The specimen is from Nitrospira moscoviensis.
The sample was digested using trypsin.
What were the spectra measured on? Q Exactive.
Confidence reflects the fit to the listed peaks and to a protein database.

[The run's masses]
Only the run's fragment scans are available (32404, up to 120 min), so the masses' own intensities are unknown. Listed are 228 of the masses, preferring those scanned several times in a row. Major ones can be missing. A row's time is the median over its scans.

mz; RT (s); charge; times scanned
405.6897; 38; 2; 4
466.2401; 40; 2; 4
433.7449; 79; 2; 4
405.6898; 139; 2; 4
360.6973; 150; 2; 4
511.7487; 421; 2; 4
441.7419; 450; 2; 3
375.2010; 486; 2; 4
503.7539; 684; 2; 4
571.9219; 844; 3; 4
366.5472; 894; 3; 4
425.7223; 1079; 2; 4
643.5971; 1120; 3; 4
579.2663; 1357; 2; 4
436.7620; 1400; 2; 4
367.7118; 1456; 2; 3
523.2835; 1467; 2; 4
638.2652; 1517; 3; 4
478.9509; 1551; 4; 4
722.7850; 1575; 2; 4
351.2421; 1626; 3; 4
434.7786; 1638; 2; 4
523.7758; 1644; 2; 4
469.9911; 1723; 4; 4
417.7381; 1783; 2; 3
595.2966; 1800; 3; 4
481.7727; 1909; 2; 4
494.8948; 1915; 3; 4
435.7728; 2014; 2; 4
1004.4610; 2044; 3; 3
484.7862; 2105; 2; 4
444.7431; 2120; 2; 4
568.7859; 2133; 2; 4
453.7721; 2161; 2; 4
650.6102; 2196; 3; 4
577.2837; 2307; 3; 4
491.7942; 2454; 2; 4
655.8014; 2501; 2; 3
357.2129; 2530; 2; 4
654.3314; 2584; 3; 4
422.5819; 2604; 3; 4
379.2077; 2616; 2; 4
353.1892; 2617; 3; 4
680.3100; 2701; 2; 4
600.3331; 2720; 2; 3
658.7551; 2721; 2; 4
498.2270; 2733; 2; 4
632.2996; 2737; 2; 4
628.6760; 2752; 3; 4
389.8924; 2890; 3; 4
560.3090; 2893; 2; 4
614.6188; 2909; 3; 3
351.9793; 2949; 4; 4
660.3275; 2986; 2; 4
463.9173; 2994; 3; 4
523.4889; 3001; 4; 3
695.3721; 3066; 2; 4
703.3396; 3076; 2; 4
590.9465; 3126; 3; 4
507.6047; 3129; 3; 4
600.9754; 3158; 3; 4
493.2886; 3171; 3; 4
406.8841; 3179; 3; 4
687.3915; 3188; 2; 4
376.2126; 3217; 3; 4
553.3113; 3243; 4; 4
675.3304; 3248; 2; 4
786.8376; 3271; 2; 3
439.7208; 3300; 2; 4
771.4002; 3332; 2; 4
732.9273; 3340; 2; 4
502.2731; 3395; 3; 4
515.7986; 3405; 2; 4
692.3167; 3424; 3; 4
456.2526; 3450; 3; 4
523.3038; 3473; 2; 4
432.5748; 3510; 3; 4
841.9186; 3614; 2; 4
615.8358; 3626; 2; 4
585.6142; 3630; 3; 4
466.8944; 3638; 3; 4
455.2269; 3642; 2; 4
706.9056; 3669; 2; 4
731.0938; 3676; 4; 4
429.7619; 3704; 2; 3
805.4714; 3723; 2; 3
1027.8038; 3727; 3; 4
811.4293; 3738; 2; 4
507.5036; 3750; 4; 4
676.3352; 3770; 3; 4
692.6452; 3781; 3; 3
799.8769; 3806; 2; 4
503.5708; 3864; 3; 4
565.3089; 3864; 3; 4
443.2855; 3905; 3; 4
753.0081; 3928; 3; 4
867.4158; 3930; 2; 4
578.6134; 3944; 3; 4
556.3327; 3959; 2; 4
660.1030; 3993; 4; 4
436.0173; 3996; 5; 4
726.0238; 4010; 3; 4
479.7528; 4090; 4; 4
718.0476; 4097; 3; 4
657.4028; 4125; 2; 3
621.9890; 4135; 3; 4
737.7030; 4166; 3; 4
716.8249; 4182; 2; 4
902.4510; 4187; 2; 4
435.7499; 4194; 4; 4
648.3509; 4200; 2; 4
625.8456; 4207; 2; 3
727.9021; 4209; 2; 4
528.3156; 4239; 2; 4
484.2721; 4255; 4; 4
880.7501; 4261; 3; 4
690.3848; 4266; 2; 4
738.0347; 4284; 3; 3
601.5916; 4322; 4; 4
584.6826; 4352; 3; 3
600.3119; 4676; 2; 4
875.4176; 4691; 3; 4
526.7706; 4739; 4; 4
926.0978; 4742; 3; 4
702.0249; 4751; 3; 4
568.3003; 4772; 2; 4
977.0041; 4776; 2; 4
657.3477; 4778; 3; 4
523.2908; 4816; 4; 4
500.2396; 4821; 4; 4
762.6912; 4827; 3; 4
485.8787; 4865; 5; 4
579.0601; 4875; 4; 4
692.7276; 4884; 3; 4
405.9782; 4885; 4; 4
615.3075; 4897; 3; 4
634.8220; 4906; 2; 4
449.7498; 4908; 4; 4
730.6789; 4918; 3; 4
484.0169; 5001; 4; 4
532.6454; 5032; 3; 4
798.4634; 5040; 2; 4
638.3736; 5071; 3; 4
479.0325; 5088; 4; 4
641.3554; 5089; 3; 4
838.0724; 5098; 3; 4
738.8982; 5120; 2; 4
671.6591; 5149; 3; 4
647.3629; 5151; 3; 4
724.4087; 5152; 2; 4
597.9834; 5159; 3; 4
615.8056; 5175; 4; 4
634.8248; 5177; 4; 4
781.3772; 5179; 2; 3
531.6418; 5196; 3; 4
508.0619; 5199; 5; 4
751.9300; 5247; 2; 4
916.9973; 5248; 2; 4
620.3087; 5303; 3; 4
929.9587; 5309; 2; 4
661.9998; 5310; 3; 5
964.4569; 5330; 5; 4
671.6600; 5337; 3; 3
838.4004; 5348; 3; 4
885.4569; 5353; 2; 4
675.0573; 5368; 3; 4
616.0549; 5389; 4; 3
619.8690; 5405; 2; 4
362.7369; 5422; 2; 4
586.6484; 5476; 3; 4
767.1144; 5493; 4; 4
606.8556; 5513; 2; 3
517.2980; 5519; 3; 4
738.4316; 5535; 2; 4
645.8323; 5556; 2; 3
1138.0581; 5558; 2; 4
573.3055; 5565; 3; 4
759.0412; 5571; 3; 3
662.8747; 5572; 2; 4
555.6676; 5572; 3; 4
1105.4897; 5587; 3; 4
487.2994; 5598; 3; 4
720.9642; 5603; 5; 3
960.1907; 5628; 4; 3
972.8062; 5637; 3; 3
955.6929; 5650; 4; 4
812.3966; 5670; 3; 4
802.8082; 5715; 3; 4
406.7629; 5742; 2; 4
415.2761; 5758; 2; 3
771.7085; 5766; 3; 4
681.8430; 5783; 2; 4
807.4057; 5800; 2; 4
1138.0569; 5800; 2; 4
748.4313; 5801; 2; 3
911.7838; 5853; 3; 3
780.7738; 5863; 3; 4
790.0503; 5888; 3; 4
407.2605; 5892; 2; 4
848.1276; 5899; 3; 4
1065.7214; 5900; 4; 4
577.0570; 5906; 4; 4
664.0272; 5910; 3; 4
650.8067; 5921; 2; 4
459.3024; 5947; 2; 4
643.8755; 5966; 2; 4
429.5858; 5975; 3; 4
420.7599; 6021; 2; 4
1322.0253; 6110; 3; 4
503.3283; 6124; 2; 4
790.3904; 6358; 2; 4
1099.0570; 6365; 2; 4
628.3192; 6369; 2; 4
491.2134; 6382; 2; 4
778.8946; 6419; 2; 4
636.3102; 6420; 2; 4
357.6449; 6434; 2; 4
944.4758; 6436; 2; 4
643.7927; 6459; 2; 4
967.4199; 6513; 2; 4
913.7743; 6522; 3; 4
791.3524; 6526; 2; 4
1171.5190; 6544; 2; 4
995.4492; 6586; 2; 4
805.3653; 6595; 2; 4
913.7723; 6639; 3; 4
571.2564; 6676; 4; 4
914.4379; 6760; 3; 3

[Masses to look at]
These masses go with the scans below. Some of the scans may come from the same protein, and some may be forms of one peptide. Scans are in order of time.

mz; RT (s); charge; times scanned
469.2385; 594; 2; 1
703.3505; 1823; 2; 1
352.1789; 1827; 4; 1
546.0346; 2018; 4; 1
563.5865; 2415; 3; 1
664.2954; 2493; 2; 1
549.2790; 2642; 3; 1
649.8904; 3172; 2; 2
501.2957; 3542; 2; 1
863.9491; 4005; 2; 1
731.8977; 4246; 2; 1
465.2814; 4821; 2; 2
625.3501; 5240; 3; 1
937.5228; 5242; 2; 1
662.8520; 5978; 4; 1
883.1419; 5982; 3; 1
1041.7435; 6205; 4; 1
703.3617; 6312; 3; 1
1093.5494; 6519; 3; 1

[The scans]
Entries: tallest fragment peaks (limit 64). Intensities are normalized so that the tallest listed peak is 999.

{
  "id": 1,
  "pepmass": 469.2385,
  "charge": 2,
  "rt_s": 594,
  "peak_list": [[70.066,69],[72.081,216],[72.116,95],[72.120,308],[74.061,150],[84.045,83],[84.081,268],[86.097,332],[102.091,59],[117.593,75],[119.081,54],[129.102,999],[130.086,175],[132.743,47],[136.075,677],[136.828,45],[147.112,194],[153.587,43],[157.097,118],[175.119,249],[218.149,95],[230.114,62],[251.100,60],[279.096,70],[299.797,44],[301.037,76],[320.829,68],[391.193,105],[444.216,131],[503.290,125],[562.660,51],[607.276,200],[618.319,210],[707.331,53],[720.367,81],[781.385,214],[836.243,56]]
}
First choice: GVYDEAKR
Probability correct: 70%
From: UDP-glucuronate decarboxylase (Uxs, A0A0K2GFL2), if the peptide is right
Explained peaks: Imm-V 72.081; Imm-E-H2O 84.045; Imm-K-NH3 84.081; a2 129.102; Imm-Y 136.075; b2 157.097; y1 175.119; YD-CO internal 251.100; YD internal 279.096; y6 2+ 391.193; y4 503.290; y5 618.319; y6 781.385

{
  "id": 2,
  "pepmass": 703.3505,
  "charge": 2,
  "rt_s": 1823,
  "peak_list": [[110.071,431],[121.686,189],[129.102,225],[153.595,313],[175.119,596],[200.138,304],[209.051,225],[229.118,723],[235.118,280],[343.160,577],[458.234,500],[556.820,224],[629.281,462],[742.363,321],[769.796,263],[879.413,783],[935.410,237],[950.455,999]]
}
First choice: VENIAHLMGHER
Probability correct: 99%
From: UDP-glucuronate decarboxylase (Uxs, A0A0K2GFL2)
Explained peaks: Imm-H 110.071; y1 175.119; b2 229.118; b3 343.160; y5 629.281; y6 742.363; y8 950.455

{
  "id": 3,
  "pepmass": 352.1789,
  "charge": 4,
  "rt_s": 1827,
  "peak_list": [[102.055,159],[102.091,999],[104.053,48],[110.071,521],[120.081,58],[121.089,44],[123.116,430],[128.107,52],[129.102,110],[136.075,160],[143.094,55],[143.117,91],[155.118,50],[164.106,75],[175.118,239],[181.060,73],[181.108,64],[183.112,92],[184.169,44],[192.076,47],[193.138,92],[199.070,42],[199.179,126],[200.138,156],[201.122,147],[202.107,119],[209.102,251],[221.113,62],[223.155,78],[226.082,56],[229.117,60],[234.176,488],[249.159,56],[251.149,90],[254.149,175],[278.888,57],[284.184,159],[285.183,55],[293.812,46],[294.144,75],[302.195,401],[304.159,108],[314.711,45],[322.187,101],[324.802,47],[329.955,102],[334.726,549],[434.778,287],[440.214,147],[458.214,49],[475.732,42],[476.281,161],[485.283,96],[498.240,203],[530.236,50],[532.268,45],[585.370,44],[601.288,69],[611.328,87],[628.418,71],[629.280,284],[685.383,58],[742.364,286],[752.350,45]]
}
Same neutral mass as scan 2, at another charge and at about the same time. Shared peaks include scan 2's b2, y1, y5 and y6.
First choice: VENIAHLMGHER
Probability correct: 99%
From: UDP-glucuronate decarboxylase (Uxs, A0A0K2GFL2)
Explained peaks: Imm-E 102.055; Imm-M 104.053; Imm-H 110.071; y1 175.118; a2 201.122; y3 2+ 221.113; b2 229.117; y7 3+ 293.812; y2 304.159; IAH internal 322.187; y7 2+ 440.214; y8 2+ 475.732; y4 498.240; y5 629.280; y6 742.364

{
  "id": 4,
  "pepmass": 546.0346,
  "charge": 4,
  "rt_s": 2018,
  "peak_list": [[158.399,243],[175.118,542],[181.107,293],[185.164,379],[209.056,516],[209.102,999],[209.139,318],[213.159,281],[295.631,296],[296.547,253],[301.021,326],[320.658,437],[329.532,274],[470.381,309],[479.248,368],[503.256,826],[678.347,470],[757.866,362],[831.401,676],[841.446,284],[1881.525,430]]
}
First choice: LVAHVFC[Carbamidomethyl]AVRPPGHHAEAGR
Probability correct: 90%
From: Histone deacetylase domain-containing protein (NITMOv2_3599, A0A0K2GGC5)
Explained peaks: y1 175.118; a2 185.164; b2 213.159; y6 2+ 320.658; y5 503.256; y14 2+ 757.866; y15 2+ 831.401

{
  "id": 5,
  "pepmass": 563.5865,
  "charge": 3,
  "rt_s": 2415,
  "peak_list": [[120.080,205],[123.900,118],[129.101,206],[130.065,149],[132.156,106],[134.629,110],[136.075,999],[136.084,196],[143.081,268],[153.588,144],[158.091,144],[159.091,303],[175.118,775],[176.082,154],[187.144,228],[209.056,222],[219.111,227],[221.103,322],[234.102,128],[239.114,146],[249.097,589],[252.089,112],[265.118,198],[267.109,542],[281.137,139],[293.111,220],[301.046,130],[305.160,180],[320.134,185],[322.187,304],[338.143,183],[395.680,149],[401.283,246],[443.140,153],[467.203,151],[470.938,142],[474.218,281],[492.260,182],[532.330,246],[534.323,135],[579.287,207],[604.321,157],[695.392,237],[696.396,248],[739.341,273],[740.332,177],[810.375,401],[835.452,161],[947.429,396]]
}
First choice: EHAFAWHANSSEFR
Probability correct: 99%
From: Lipoprotein (NITMOv2_0245, A0A0K2G740)
Explained peaks: Imm-F 120.080; y1-NH3 158.091; Imm-W 159.091; y1 175.118; AF internal 219.111; b4-H2O 2+ 234.102; a2 239.114; b2-H2O 249.097; b2 267.109; y2-NH3 305.160; b3-H2O 320.134; y2 322.187; b3 338.143; b4-H2O 467.203; y8 2+ 474.218; y6 739.341; y7 810.375; y8 947.429

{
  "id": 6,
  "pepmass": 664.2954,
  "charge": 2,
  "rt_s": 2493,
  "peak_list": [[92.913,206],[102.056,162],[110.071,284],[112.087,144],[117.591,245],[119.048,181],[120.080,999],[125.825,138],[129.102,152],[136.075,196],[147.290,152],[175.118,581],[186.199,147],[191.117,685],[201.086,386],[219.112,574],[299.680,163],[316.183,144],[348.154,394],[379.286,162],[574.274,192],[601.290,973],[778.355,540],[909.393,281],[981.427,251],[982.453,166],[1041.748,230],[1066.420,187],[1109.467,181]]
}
First choice: FAEAMTMAYHR
Probability correct: 99%
From: UDP-glucuronate decarboxylase (Uxs, A0A0K2GFL2)
Explained peaks: Imm-E 102.056; Imm-H 110.071; Imm-R-NH3 112.087; Imm-F 120.080; Imm-Y 136.075; y1 175.118; a2 191.117; AE internal 201.086; b2 219.112; b3 348.154; y6 778.355; y7 909.393; y9 1109.467

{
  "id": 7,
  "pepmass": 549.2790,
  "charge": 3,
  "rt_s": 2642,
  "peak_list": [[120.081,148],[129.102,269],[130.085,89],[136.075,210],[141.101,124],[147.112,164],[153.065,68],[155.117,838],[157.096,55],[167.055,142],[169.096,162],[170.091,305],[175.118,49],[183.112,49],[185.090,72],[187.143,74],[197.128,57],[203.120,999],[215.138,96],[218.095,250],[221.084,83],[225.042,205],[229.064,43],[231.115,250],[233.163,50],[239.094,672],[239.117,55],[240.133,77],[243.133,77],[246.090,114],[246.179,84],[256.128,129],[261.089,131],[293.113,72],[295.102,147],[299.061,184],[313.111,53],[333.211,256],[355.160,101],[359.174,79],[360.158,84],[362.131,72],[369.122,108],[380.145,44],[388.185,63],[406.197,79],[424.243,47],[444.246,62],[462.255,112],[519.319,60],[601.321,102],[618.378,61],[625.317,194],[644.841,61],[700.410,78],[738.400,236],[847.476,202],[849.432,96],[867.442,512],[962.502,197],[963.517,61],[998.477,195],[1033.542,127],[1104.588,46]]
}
First choice: unknown

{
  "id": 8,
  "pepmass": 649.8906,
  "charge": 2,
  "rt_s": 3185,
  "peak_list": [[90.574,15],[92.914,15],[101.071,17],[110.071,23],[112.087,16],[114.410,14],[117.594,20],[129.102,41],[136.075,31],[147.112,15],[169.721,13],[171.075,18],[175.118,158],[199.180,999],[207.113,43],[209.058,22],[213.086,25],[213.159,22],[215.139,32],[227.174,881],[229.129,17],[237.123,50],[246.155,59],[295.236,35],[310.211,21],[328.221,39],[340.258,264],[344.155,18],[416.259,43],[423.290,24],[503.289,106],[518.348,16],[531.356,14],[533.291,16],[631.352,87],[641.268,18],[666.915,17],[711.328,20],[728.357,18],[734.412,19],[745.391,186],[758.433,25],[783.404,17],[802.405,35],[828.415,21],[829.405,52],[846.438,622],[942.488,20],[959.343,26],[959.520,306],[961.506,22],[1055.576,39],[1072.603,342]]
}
First choice: LILITNQSGIAR
Probability correct: 99%
From: lipopolysaccharide heptosyltransferase II (gmhB, A0A0K2GGF9)
Explained peaks: Imm-Q 101.071; Imm-R-NH3 112.087; y1 175.118; a2 199.180; IT internal 215.139; b2 227.174; y2-NH3 229.129; y2 246.155; LIT-H2O internal 310.211; LIT internal 328.221; b3 340.258; TNQ internal 344.155; y4 416.259; y5 503.289; y6 631.352; y7 745.391; y8-NH3 829.405; y8 846.438; y9-NH3 942.488; y9 959.520; y10-NH3 1055.576; y10 1072.603

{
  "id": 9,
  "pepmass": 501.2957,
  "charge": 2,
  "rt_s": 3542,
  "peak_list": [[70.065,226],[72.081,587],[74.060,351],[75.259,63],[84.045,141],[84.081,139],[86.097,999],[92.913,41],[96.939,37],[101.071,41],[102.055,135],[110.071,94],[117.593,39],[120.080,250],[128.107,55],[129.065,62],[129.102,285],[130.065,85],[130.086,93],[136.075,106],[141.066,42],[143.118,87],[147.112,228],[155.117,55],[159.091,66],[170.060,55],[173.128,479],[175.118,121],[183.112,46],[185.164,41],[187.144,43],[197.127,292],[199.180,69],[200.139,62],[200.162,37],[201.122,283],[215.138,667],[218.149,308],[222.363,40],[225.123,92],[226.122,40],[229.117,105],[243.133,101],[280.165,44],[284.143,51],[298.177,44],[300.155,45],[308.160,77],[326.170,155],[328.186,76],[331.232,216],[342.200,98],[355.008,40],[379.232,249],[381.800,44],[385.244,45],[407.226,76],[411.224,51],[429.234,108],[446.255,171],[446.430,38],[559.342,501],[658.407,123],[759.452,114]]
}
First choice: ELTVLDIAK
Probability correct: 99%
From: UDP-glucuronate decarboxylase (Uxs, A0A0K2GFL2)
Explained peaks: Imm-V 72.081; Imm-T 74.060; Imm-E-H2O 84.045; Imm-K-NH3 84.081; Imm-L/I 86.097; a1 102.055; y1-H2O 129.102; y1-NH3 130.086; y1 147.112; y2-H2O 200.139; y2-NH3 201.122; a2 215.138; y2 218.149; b2-H2O 225.123; LD internal 229.117; b2 243.133; DIA internal 300.155; b3-H2O 326.170; VLD internal 328.186; y3 331.232; LDI internal 342.200; y4-NH3 429.234; y4 446.255; y5 559.342; y6 658.407; y7 759.452

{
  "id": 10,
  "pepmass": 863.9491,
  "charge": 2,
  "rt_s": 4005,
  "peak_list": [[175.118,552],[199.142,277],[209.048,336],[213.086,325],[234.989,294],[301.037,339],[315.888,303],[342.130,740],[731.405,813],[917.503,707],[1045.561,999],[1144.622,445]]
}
First choice: LGAPDEVQSVGESVIAR
Probability correct: 90%
From: Lipoprotein (NITMOv2_0245, A0A0K2G740)
Explained peaks: y1 175.118; PD internal 213.086; PDE internal 342.130; y7 731.405; y9 917.503; y10 1045.561; y11 1144.622

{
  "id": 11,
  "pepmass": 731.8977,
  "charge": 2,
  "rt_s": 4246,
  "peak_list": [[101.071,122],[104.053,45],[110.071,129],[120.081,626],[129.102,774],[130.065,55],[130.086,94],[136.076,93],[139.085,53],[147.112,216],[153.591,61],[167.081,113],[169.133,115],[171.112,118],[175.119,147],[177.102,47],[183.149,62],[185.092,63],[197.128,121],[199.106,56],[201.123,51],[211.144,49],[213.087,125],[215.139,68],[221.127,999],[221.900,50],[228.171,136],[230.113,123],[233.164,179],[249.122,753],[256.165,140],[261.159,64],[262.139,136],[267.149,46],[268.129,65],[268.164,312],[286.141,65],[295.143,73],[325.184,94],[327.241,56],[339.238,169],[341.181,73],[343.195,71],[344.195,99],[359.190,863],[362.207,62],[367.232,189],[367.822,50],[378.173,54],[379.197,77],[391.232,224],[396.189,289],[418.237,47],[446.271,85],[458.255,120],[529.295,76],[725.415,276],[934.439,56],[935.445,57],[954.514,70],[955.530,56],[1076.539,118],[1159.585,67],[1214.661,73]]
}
First choice: TFFLTQPVAVPDK
Probability correct: 99%
From: lipopolysaccharide heptosyltransferase II (gmhB, A0A0K2GGF9)
Explained peaks: Imm-Q 101.071; Imm-F 120.081; y1-H2O 129.102; y1-NH3 130.086; y1 147.112; PV-CO internal 169.133; VA internal 171.112; PD-CO internal 185.092; PV internal 197.128; PD internal 213.087; LT internal 215.139; a2 221.127; TQ internal 230.113; FL-CO internal 233.164; b2 249.122; FL internal 261.159; y2 262.139; FF-CO internal 267.149; PVA internal 268.164; FF internal 295.143; QPV internal 325.184; y3-H2O 341.181; LTQ internal 343.195; FLT-H2O internal 344.195; y3 359.190; FLT internal 362.207; PVAV internal 367.232; b3 396.189; y8-H2O 2+ 418.237; y4 458.255; y5 529.295; y7 725.415; y9 954.514; y11 1214.661

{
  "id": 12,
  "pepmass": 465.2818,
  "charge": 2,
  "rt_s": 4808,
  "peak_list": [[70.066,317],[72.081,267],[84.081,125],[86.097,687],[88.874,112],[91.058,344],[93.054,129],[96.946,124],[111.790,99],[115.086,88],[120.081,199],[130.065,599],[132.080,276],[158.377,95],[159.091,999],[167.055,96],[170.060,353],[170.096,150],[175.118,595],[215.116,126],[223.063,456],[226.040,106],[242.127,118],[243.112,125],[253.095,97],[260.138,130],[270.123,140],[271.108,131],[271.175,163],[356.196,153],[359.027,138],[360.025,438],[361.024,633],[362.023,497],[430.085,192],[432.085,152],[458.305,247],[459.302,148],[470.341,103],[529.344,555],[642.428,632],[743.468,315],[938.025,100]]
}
First choice: WTLAGLLR
Probability correct: 99%
From: lipopolysaccharide heptosyltransferase II (gmhB, A0A0K2GGF9)
Explained peaks: Imm-L/I 86.097; Imm-W 159.091; y1 175.118; a2 260.138; b2-H2O 270.123; y2-NH3 271.175; y4 458.305; y5 529.344; y6 642.428; y7 743.468

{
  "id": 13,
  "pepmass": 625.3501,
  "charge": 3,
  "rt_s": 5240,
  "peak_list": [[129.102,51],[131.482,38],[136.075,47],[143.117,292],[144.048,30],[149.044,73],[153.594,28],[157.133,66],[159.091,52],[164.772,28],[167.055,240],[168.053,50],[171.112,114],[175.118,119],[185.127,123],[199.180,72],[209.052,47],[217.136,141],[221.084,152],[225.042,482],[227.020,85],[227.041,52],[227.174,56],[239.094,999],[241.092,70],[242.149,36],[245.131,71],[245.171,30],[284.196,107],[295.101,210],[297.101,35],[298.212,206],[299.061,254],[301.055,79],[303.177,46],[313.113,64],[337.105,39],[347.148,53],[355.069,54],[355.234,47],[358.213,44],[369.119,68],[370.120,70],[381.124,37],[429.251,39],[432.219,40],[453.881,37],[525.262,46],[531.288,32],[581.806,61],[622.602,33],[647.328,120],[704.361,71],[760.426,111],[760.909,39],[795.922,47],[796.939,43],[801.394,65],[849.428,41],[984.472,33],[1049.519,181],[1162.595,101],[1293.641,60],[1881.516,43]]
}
First choice: GILALLMISSDKTVEQR
Probability correct: 99%
From: UDP-glucuronate decarboxylase (Uxs, A0A0K2GFL2)
Explained peaks: a2 143.117; b2 171.112; y1 175.118; b3 284.196; ILA internal 298.212; y2 303.177; b4 355.234; LLM internal 358.213; ALLM internal 429.251; y3 432.219; y9 2+ 525.262; y4 531.288; y10 2+ 581.806; y11 2+ 647.328; y6 760.426; y14 2+ 795.922; y9 1049.519; y10 1162.595; y11 1293.641

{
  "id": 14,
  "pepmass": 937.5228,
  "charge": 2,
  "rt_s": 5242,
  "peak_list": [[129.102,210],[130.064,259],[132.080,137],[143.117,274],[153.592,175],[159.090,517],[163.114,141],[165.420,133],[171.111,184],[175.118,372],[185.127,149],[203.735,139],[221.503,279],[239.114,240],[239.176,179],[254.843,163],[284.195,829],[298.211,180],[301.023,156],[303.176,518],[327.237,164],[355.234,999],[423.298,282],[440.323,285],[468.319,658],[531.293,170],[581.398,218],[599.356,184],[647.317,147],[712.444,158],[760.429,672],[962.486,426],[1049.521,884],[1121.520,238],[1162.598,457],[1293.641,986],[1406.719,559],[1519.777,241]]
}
The same neutral mass as scan 13, at another charge and at about the same time. Recurring here: scan 13's y1, y2, y4, y6, y9, y10, y11 and y11 2+.
First choice: GILALLMISSDKTVEQR
Probability correct: 99%
From: UDP-glucuronate decarboxylase (Uxs, A0A0K2GFL2)
Explained peaks: a2 143.117; b2 171.111; y1 175.118; LA internal 185.127; b3 284.195; ILA internal 298.211; y2 303.176; a4 327.237; b4 355.234; a5 440.323; b5 468.319; y4 531.293; b6 581.398; y11 2+ 647.317; b7 712.444; y6 760.429; y8 962.486; y9 1049.521; y10 1162.598; y11 1293.641; y12 1406.719

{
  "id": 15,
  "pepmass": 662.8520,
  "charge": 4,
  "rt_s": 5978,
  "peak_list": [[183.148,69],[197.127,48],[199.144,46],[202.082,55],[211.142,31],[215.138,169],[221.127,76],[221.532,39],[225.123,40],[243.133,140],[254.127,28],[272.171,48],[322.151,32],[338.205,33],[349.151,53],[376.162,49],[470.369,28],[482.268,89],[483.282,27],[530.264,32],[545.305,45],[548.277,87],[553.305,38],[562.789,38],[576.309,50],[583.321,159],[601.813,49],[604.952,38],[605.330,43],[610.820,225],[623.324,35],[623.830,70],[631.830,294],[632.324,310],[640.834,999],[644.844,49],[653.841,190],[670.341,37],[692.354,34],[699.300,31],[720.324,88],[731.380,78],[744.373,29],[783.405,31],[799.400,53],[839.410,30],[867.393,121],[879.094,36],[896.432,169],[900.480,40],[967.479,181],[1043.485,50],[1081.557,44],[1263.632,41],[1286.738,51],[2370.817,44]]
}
First choice: VVSN[Deamidated]FIVQALQGKPLSVFGDGSQTR
Probability correct: 40%
Lower-ranked matches: VVSNFIVQ[Deamidated]ALQGKPLSVFGDGSQTR, 10%; VVSNFIVQALQ[Deamidated]GKPLSVFGDGSQTR, 10%
From: UDP-glucuronate decarboxylase (Uxs, A0A0K2GFL2), if the peptide is right
Explained peaks, assuming the first: b2 199.144; b5-H2O 530.264; b5 548.277; y12-H2O 2+ 623.324; y12 2+ 632.324; y7 720.324; y8 867.393; y12 1263.632

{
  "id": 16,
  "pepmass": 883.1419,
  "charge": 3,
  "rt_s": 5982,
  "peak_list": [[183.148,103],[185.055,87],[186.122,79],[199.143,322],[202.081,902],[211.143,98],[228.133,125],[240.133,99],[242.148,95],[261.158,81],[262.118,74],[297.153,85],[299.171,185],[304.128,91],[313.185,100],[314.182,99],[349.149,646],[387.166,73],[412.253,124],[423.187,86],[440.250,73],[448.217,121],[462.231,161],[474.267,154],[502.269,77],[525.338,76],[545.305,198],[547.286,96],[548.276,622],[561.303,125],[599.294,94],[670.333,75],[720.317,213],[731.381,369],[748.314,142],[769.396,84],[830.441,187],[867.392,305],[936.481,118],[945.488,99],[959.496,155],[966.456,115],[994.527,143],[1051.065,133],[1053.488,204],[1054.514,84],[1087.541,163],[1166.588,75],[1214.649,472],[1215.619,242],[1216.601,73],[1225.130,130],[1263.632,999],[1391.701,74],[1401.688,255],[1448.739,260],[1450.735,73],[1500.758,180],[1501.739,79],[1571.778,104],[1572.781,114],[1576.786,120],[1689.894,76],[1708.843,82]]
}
First choice: VVSNFIVQALQGKPLSVFGDGSQTR
Probability correct: 99%
From: UDP-glucuronate decarboxylase (Uxs, A0A0K2GFL2)
Explained peaks: b2 199.143; VQA internal 299.171; QAL internal 313.185; QGK internal 314.182; IVQA internal 412.253; VSNF internal 448.217; SNFI internal 462.231; b5 547.286; y5 548.276; y7 720.317; y8 867.392; y18-NH3 2+ 936.481; y9 966.456; y19 2+ 994.527; y20 2+ 1051.065; y10 1053.488; y11 1166.588; y23 2+ 1225.130; y12 1263.632; y13 1391.701; y14 1448.739; y15 1576.786; y16 1689.894
Likely also present: SNFMAYNIHAVWQQEVWAAVER (3+), giving b2 202.081; b3 349.149; y4 474.267; y5 545.305; y6 731.381; y7 830.441; y9 1087.541; y11 1401.688; y12 1500.758; y13 1571.778; y14 1708.843

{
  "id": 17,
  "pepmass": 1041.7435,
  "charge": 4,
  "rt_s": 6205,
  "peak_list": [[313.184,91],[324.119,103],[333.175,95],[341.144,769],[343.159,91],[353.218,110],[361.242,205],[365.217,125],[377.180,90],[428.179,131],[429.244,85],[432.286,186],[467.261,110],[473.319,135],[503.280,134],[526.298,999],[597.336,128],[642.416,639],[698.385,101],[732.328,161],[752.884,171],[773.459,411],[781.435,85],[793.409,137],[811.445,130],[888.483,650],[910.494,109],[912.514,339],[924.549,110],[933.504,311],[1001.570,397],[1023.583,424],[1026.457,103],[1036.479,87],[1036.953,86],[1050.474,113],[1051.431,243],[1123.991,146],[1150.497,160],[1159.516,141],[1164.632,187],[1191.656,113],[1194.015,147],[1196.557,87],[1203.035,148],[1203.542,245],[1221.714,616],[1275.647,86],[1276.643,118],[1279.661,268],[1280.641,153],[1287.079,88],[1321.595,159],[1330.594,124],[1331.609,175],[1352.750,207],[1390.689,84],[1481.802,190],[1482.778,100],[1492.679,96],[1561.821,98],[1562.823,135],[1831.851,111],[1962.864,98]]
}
First choice: YNVC[Carbamidomethyl]DYVHVEGPLDAVMHFASPASPQDYLDMPIATLK
Probability correct: 99%
From: UDP-glucuronate decarboxylase (Uxs, A0A0K2GFL2)
Explained peaks: PQD internal 341.144; SPAS internal 343.159; y3 361.242; b3 377.180; SPQD internal 428.179; y4 432.286; y6 642.416; y13 2+ 752.884; y7 773.459; y8 888.483; y9 1001.570; b18 2+ 1050.474; b8 1051.431; b19 2+ 1123.991; b9 1150.497; b20 2+ 1159.516; y10 1164.632; b21-H2O 2+ 1194.015; b21 2+ 1203.035; b21 2+ M+1 1203.542; y11 1279.661; b23 2+ 1287.079; b24-H2O 2+ 1321.595; b24 2+ 1330.594; y12-NH3 1390.689; b16 1831.851; b17 1962.864

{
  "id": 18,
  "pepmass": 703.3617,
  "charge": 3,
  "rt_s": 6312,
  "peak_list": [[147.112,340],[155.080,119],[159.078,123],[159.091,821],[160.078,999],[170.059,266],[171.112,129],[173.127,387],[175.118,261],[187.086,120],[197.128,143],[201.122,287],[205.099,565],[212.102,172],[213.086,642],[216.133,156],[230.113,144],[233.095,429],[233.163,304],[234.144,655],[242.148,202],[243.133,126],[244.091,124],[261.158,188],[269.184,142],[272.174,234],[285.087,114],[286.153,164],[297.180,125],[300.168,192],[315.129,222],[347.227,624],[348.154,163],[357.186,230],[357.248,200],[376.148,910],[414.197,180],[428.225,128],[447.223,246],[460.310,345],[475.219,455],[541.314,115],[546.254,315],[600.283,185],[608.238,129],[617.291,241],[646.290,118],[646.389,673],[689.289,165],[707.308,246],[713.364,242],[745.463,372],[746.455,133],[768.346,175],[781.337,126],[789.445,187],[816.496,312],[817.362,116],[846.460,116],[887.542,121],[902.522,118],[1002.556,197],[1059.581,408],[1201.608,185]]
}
First choice: MTPDYVAASLGDAAVWILSK
Probability correct: 99%
From: lipopolysaccharide heptosyltransferase II (gmhB, A0A0K2GGF9)
Explained peaks: y1 147.112; Imm-W 159.091; a2 205.099; AAS-H2O internal 212.102; y2-H2O 216.133; AAS internal 230.113; b2 233.095; y2 234.144; VAA internal 242.148; GDA internal 244.091; GDAA internal 315.129; y3 347.227; PDY internal 376.148; AAVW internal 428.225; y4 460.310; PDYV internal 475.219; PDYVA internal 546.254; b5 608.238; PDYVAA internal 617.291; y5 646.389; b6-H2O 689.289; b6 707.308; y6 745.463; y7 816.496; y8 887.542; y9 1002.556; y10 1059.581

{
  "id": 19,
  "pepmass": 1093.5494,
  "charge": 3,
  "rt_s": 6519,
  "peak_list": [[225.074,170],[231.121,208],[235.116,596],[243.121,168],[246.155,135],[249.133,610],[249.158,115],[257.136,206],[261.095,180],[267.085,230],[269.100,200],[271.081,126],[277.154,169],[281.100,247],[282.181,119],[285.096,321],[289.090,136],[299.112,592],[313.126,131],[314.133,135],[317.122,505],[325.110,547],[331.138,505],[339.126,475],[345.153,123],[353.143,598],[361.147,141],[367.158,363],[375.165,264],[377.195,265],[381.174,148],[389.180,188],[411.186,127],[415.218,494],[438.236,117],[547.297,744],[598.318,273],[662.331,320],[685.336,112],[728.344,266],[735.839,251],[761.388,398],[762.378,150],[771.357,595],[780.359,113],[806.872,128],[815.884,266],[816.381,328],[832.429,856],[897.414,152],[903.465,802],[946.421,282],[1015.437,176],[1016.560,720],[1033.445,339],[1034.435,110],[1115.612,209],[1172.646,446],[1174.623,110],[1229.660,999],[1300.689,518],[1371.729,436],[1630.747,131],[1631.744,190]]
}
First choice: VSLDPDTSMSPGSLTAAYLAAGGVLAAVDAVMAR selected as M+1
Probability correct: 99%
From: Histone deacetylase domain-containing protein (NITMOv2_3599, A0A0K2GGC5)
Explained peaks: y2 246.155; YL-CO internal 249.158; YL internal 277.154; b3-H2O 282.181; PDT internal 314.133; y3 377.195; b4 415.218; y5 547.297; y6 662.331; b7 728.344; y7 761.388; y8 832.429; y9 903.465; b9 946.421; b10-H2O 1015.437; y10 1016.560; b10 1033.445; y11 1115.612; y12 1172.646; y13 1229.660; y14 1300.689; y15 1371.729; b17 1630.747; b17 M+1 1631.744

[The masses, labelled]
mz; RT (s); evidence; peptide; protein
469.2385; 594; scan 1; GVYDEAKR (uncertain); Uxs, if the peptide is right
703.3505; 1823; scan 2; VENIAHLMGHER; Uxs
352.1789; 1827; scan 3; VENIAHLMGHER; Uxs
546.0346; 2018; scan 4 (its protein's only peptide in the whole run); LVAHVFC[Carbamidomethyl]AVRPPGHHAEAGR; Histone deacetylase domain-containing protein (A0A0K2GGC5) (rests on one peptide)
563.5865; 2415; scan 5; EHAFAWHANSSEFR; Lipoprotein (A0A0K2G740)
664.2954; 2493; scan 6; FAEAMTMAYHR; Uxs
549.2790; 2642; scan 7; unknown; -
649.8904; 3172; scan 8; LILITNQSGIAR; gmhB
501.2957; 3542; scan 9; ELTVLDIAK; Uxs
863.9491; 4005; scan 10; LGAPDEVQSVGESVIAR; Lipoprotein (A0A0K2G740)
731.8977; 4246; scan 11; TFFLTQPVAVPDK; gmhB
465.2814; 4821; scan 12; WTLAGLLR; gmhB
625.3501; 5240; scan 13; GILALLMISSDKTVEQR; Uxs
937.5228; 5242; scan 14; GILALLMISSDKTVEQR; Uxs
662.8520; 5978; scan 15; VVSN[Deamidated]FIVQALQGKPLSVFGDGSQTR (only a guess); Uxs, if the peptide is right
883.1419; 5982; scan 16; VVSNFIVQALQGKPLSVFGDGSQTR; Uxs
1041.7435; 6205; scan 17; YNVC[Carbamidomethyl]DYVHVEGPLDAVMHFASPASPQDYLDMPIATLK; Uxs
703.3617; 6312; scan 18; MTPDYVAASLGDAAVWILSK; gmhB
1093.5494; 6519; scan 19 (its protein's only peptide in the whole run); VSLDPDTSMSPGSLTAAYLAAGGVLAAVDAVMAR selected as M+1; Histone deacetylase domain-containing protein (A0A0K2GGC5) (rests on one peptide)

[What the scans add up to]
- Scans 2, 3, 6, 9, 13, 14, 16 and 17: 6 peptides of UDP-glucuronate decarboxylase (Uxs, A0A0K2GFL2). These scans cover residues 38-49, 55-91, 151-161, 187-211, 222-238 and 266-274 of its 339 residues. Scans 1 and 15 may belong here too.
- Scans 4 and 19: 2 peptides of Histone deacetylase domain-containing protein (NITMOv2_3599, A0A0K2GGC5). These scans cover residues 79-132 of its 314 residues.
- Scans 5 and 10: 2 peptides of Lipoprotein (NITMOv2_0245, A0A0K2G740). These scans cover residues 59-75 and 127-140 of its 149 residues.
- Scans 8, 11, 12 and 18: 4 peptides of lipopolysaccharide heptosyltransferase II (gmhB, A0A0K2GGF9). These scans cover residues 90-97, 134-146, 435-446 and 551-570 of its 594 residues.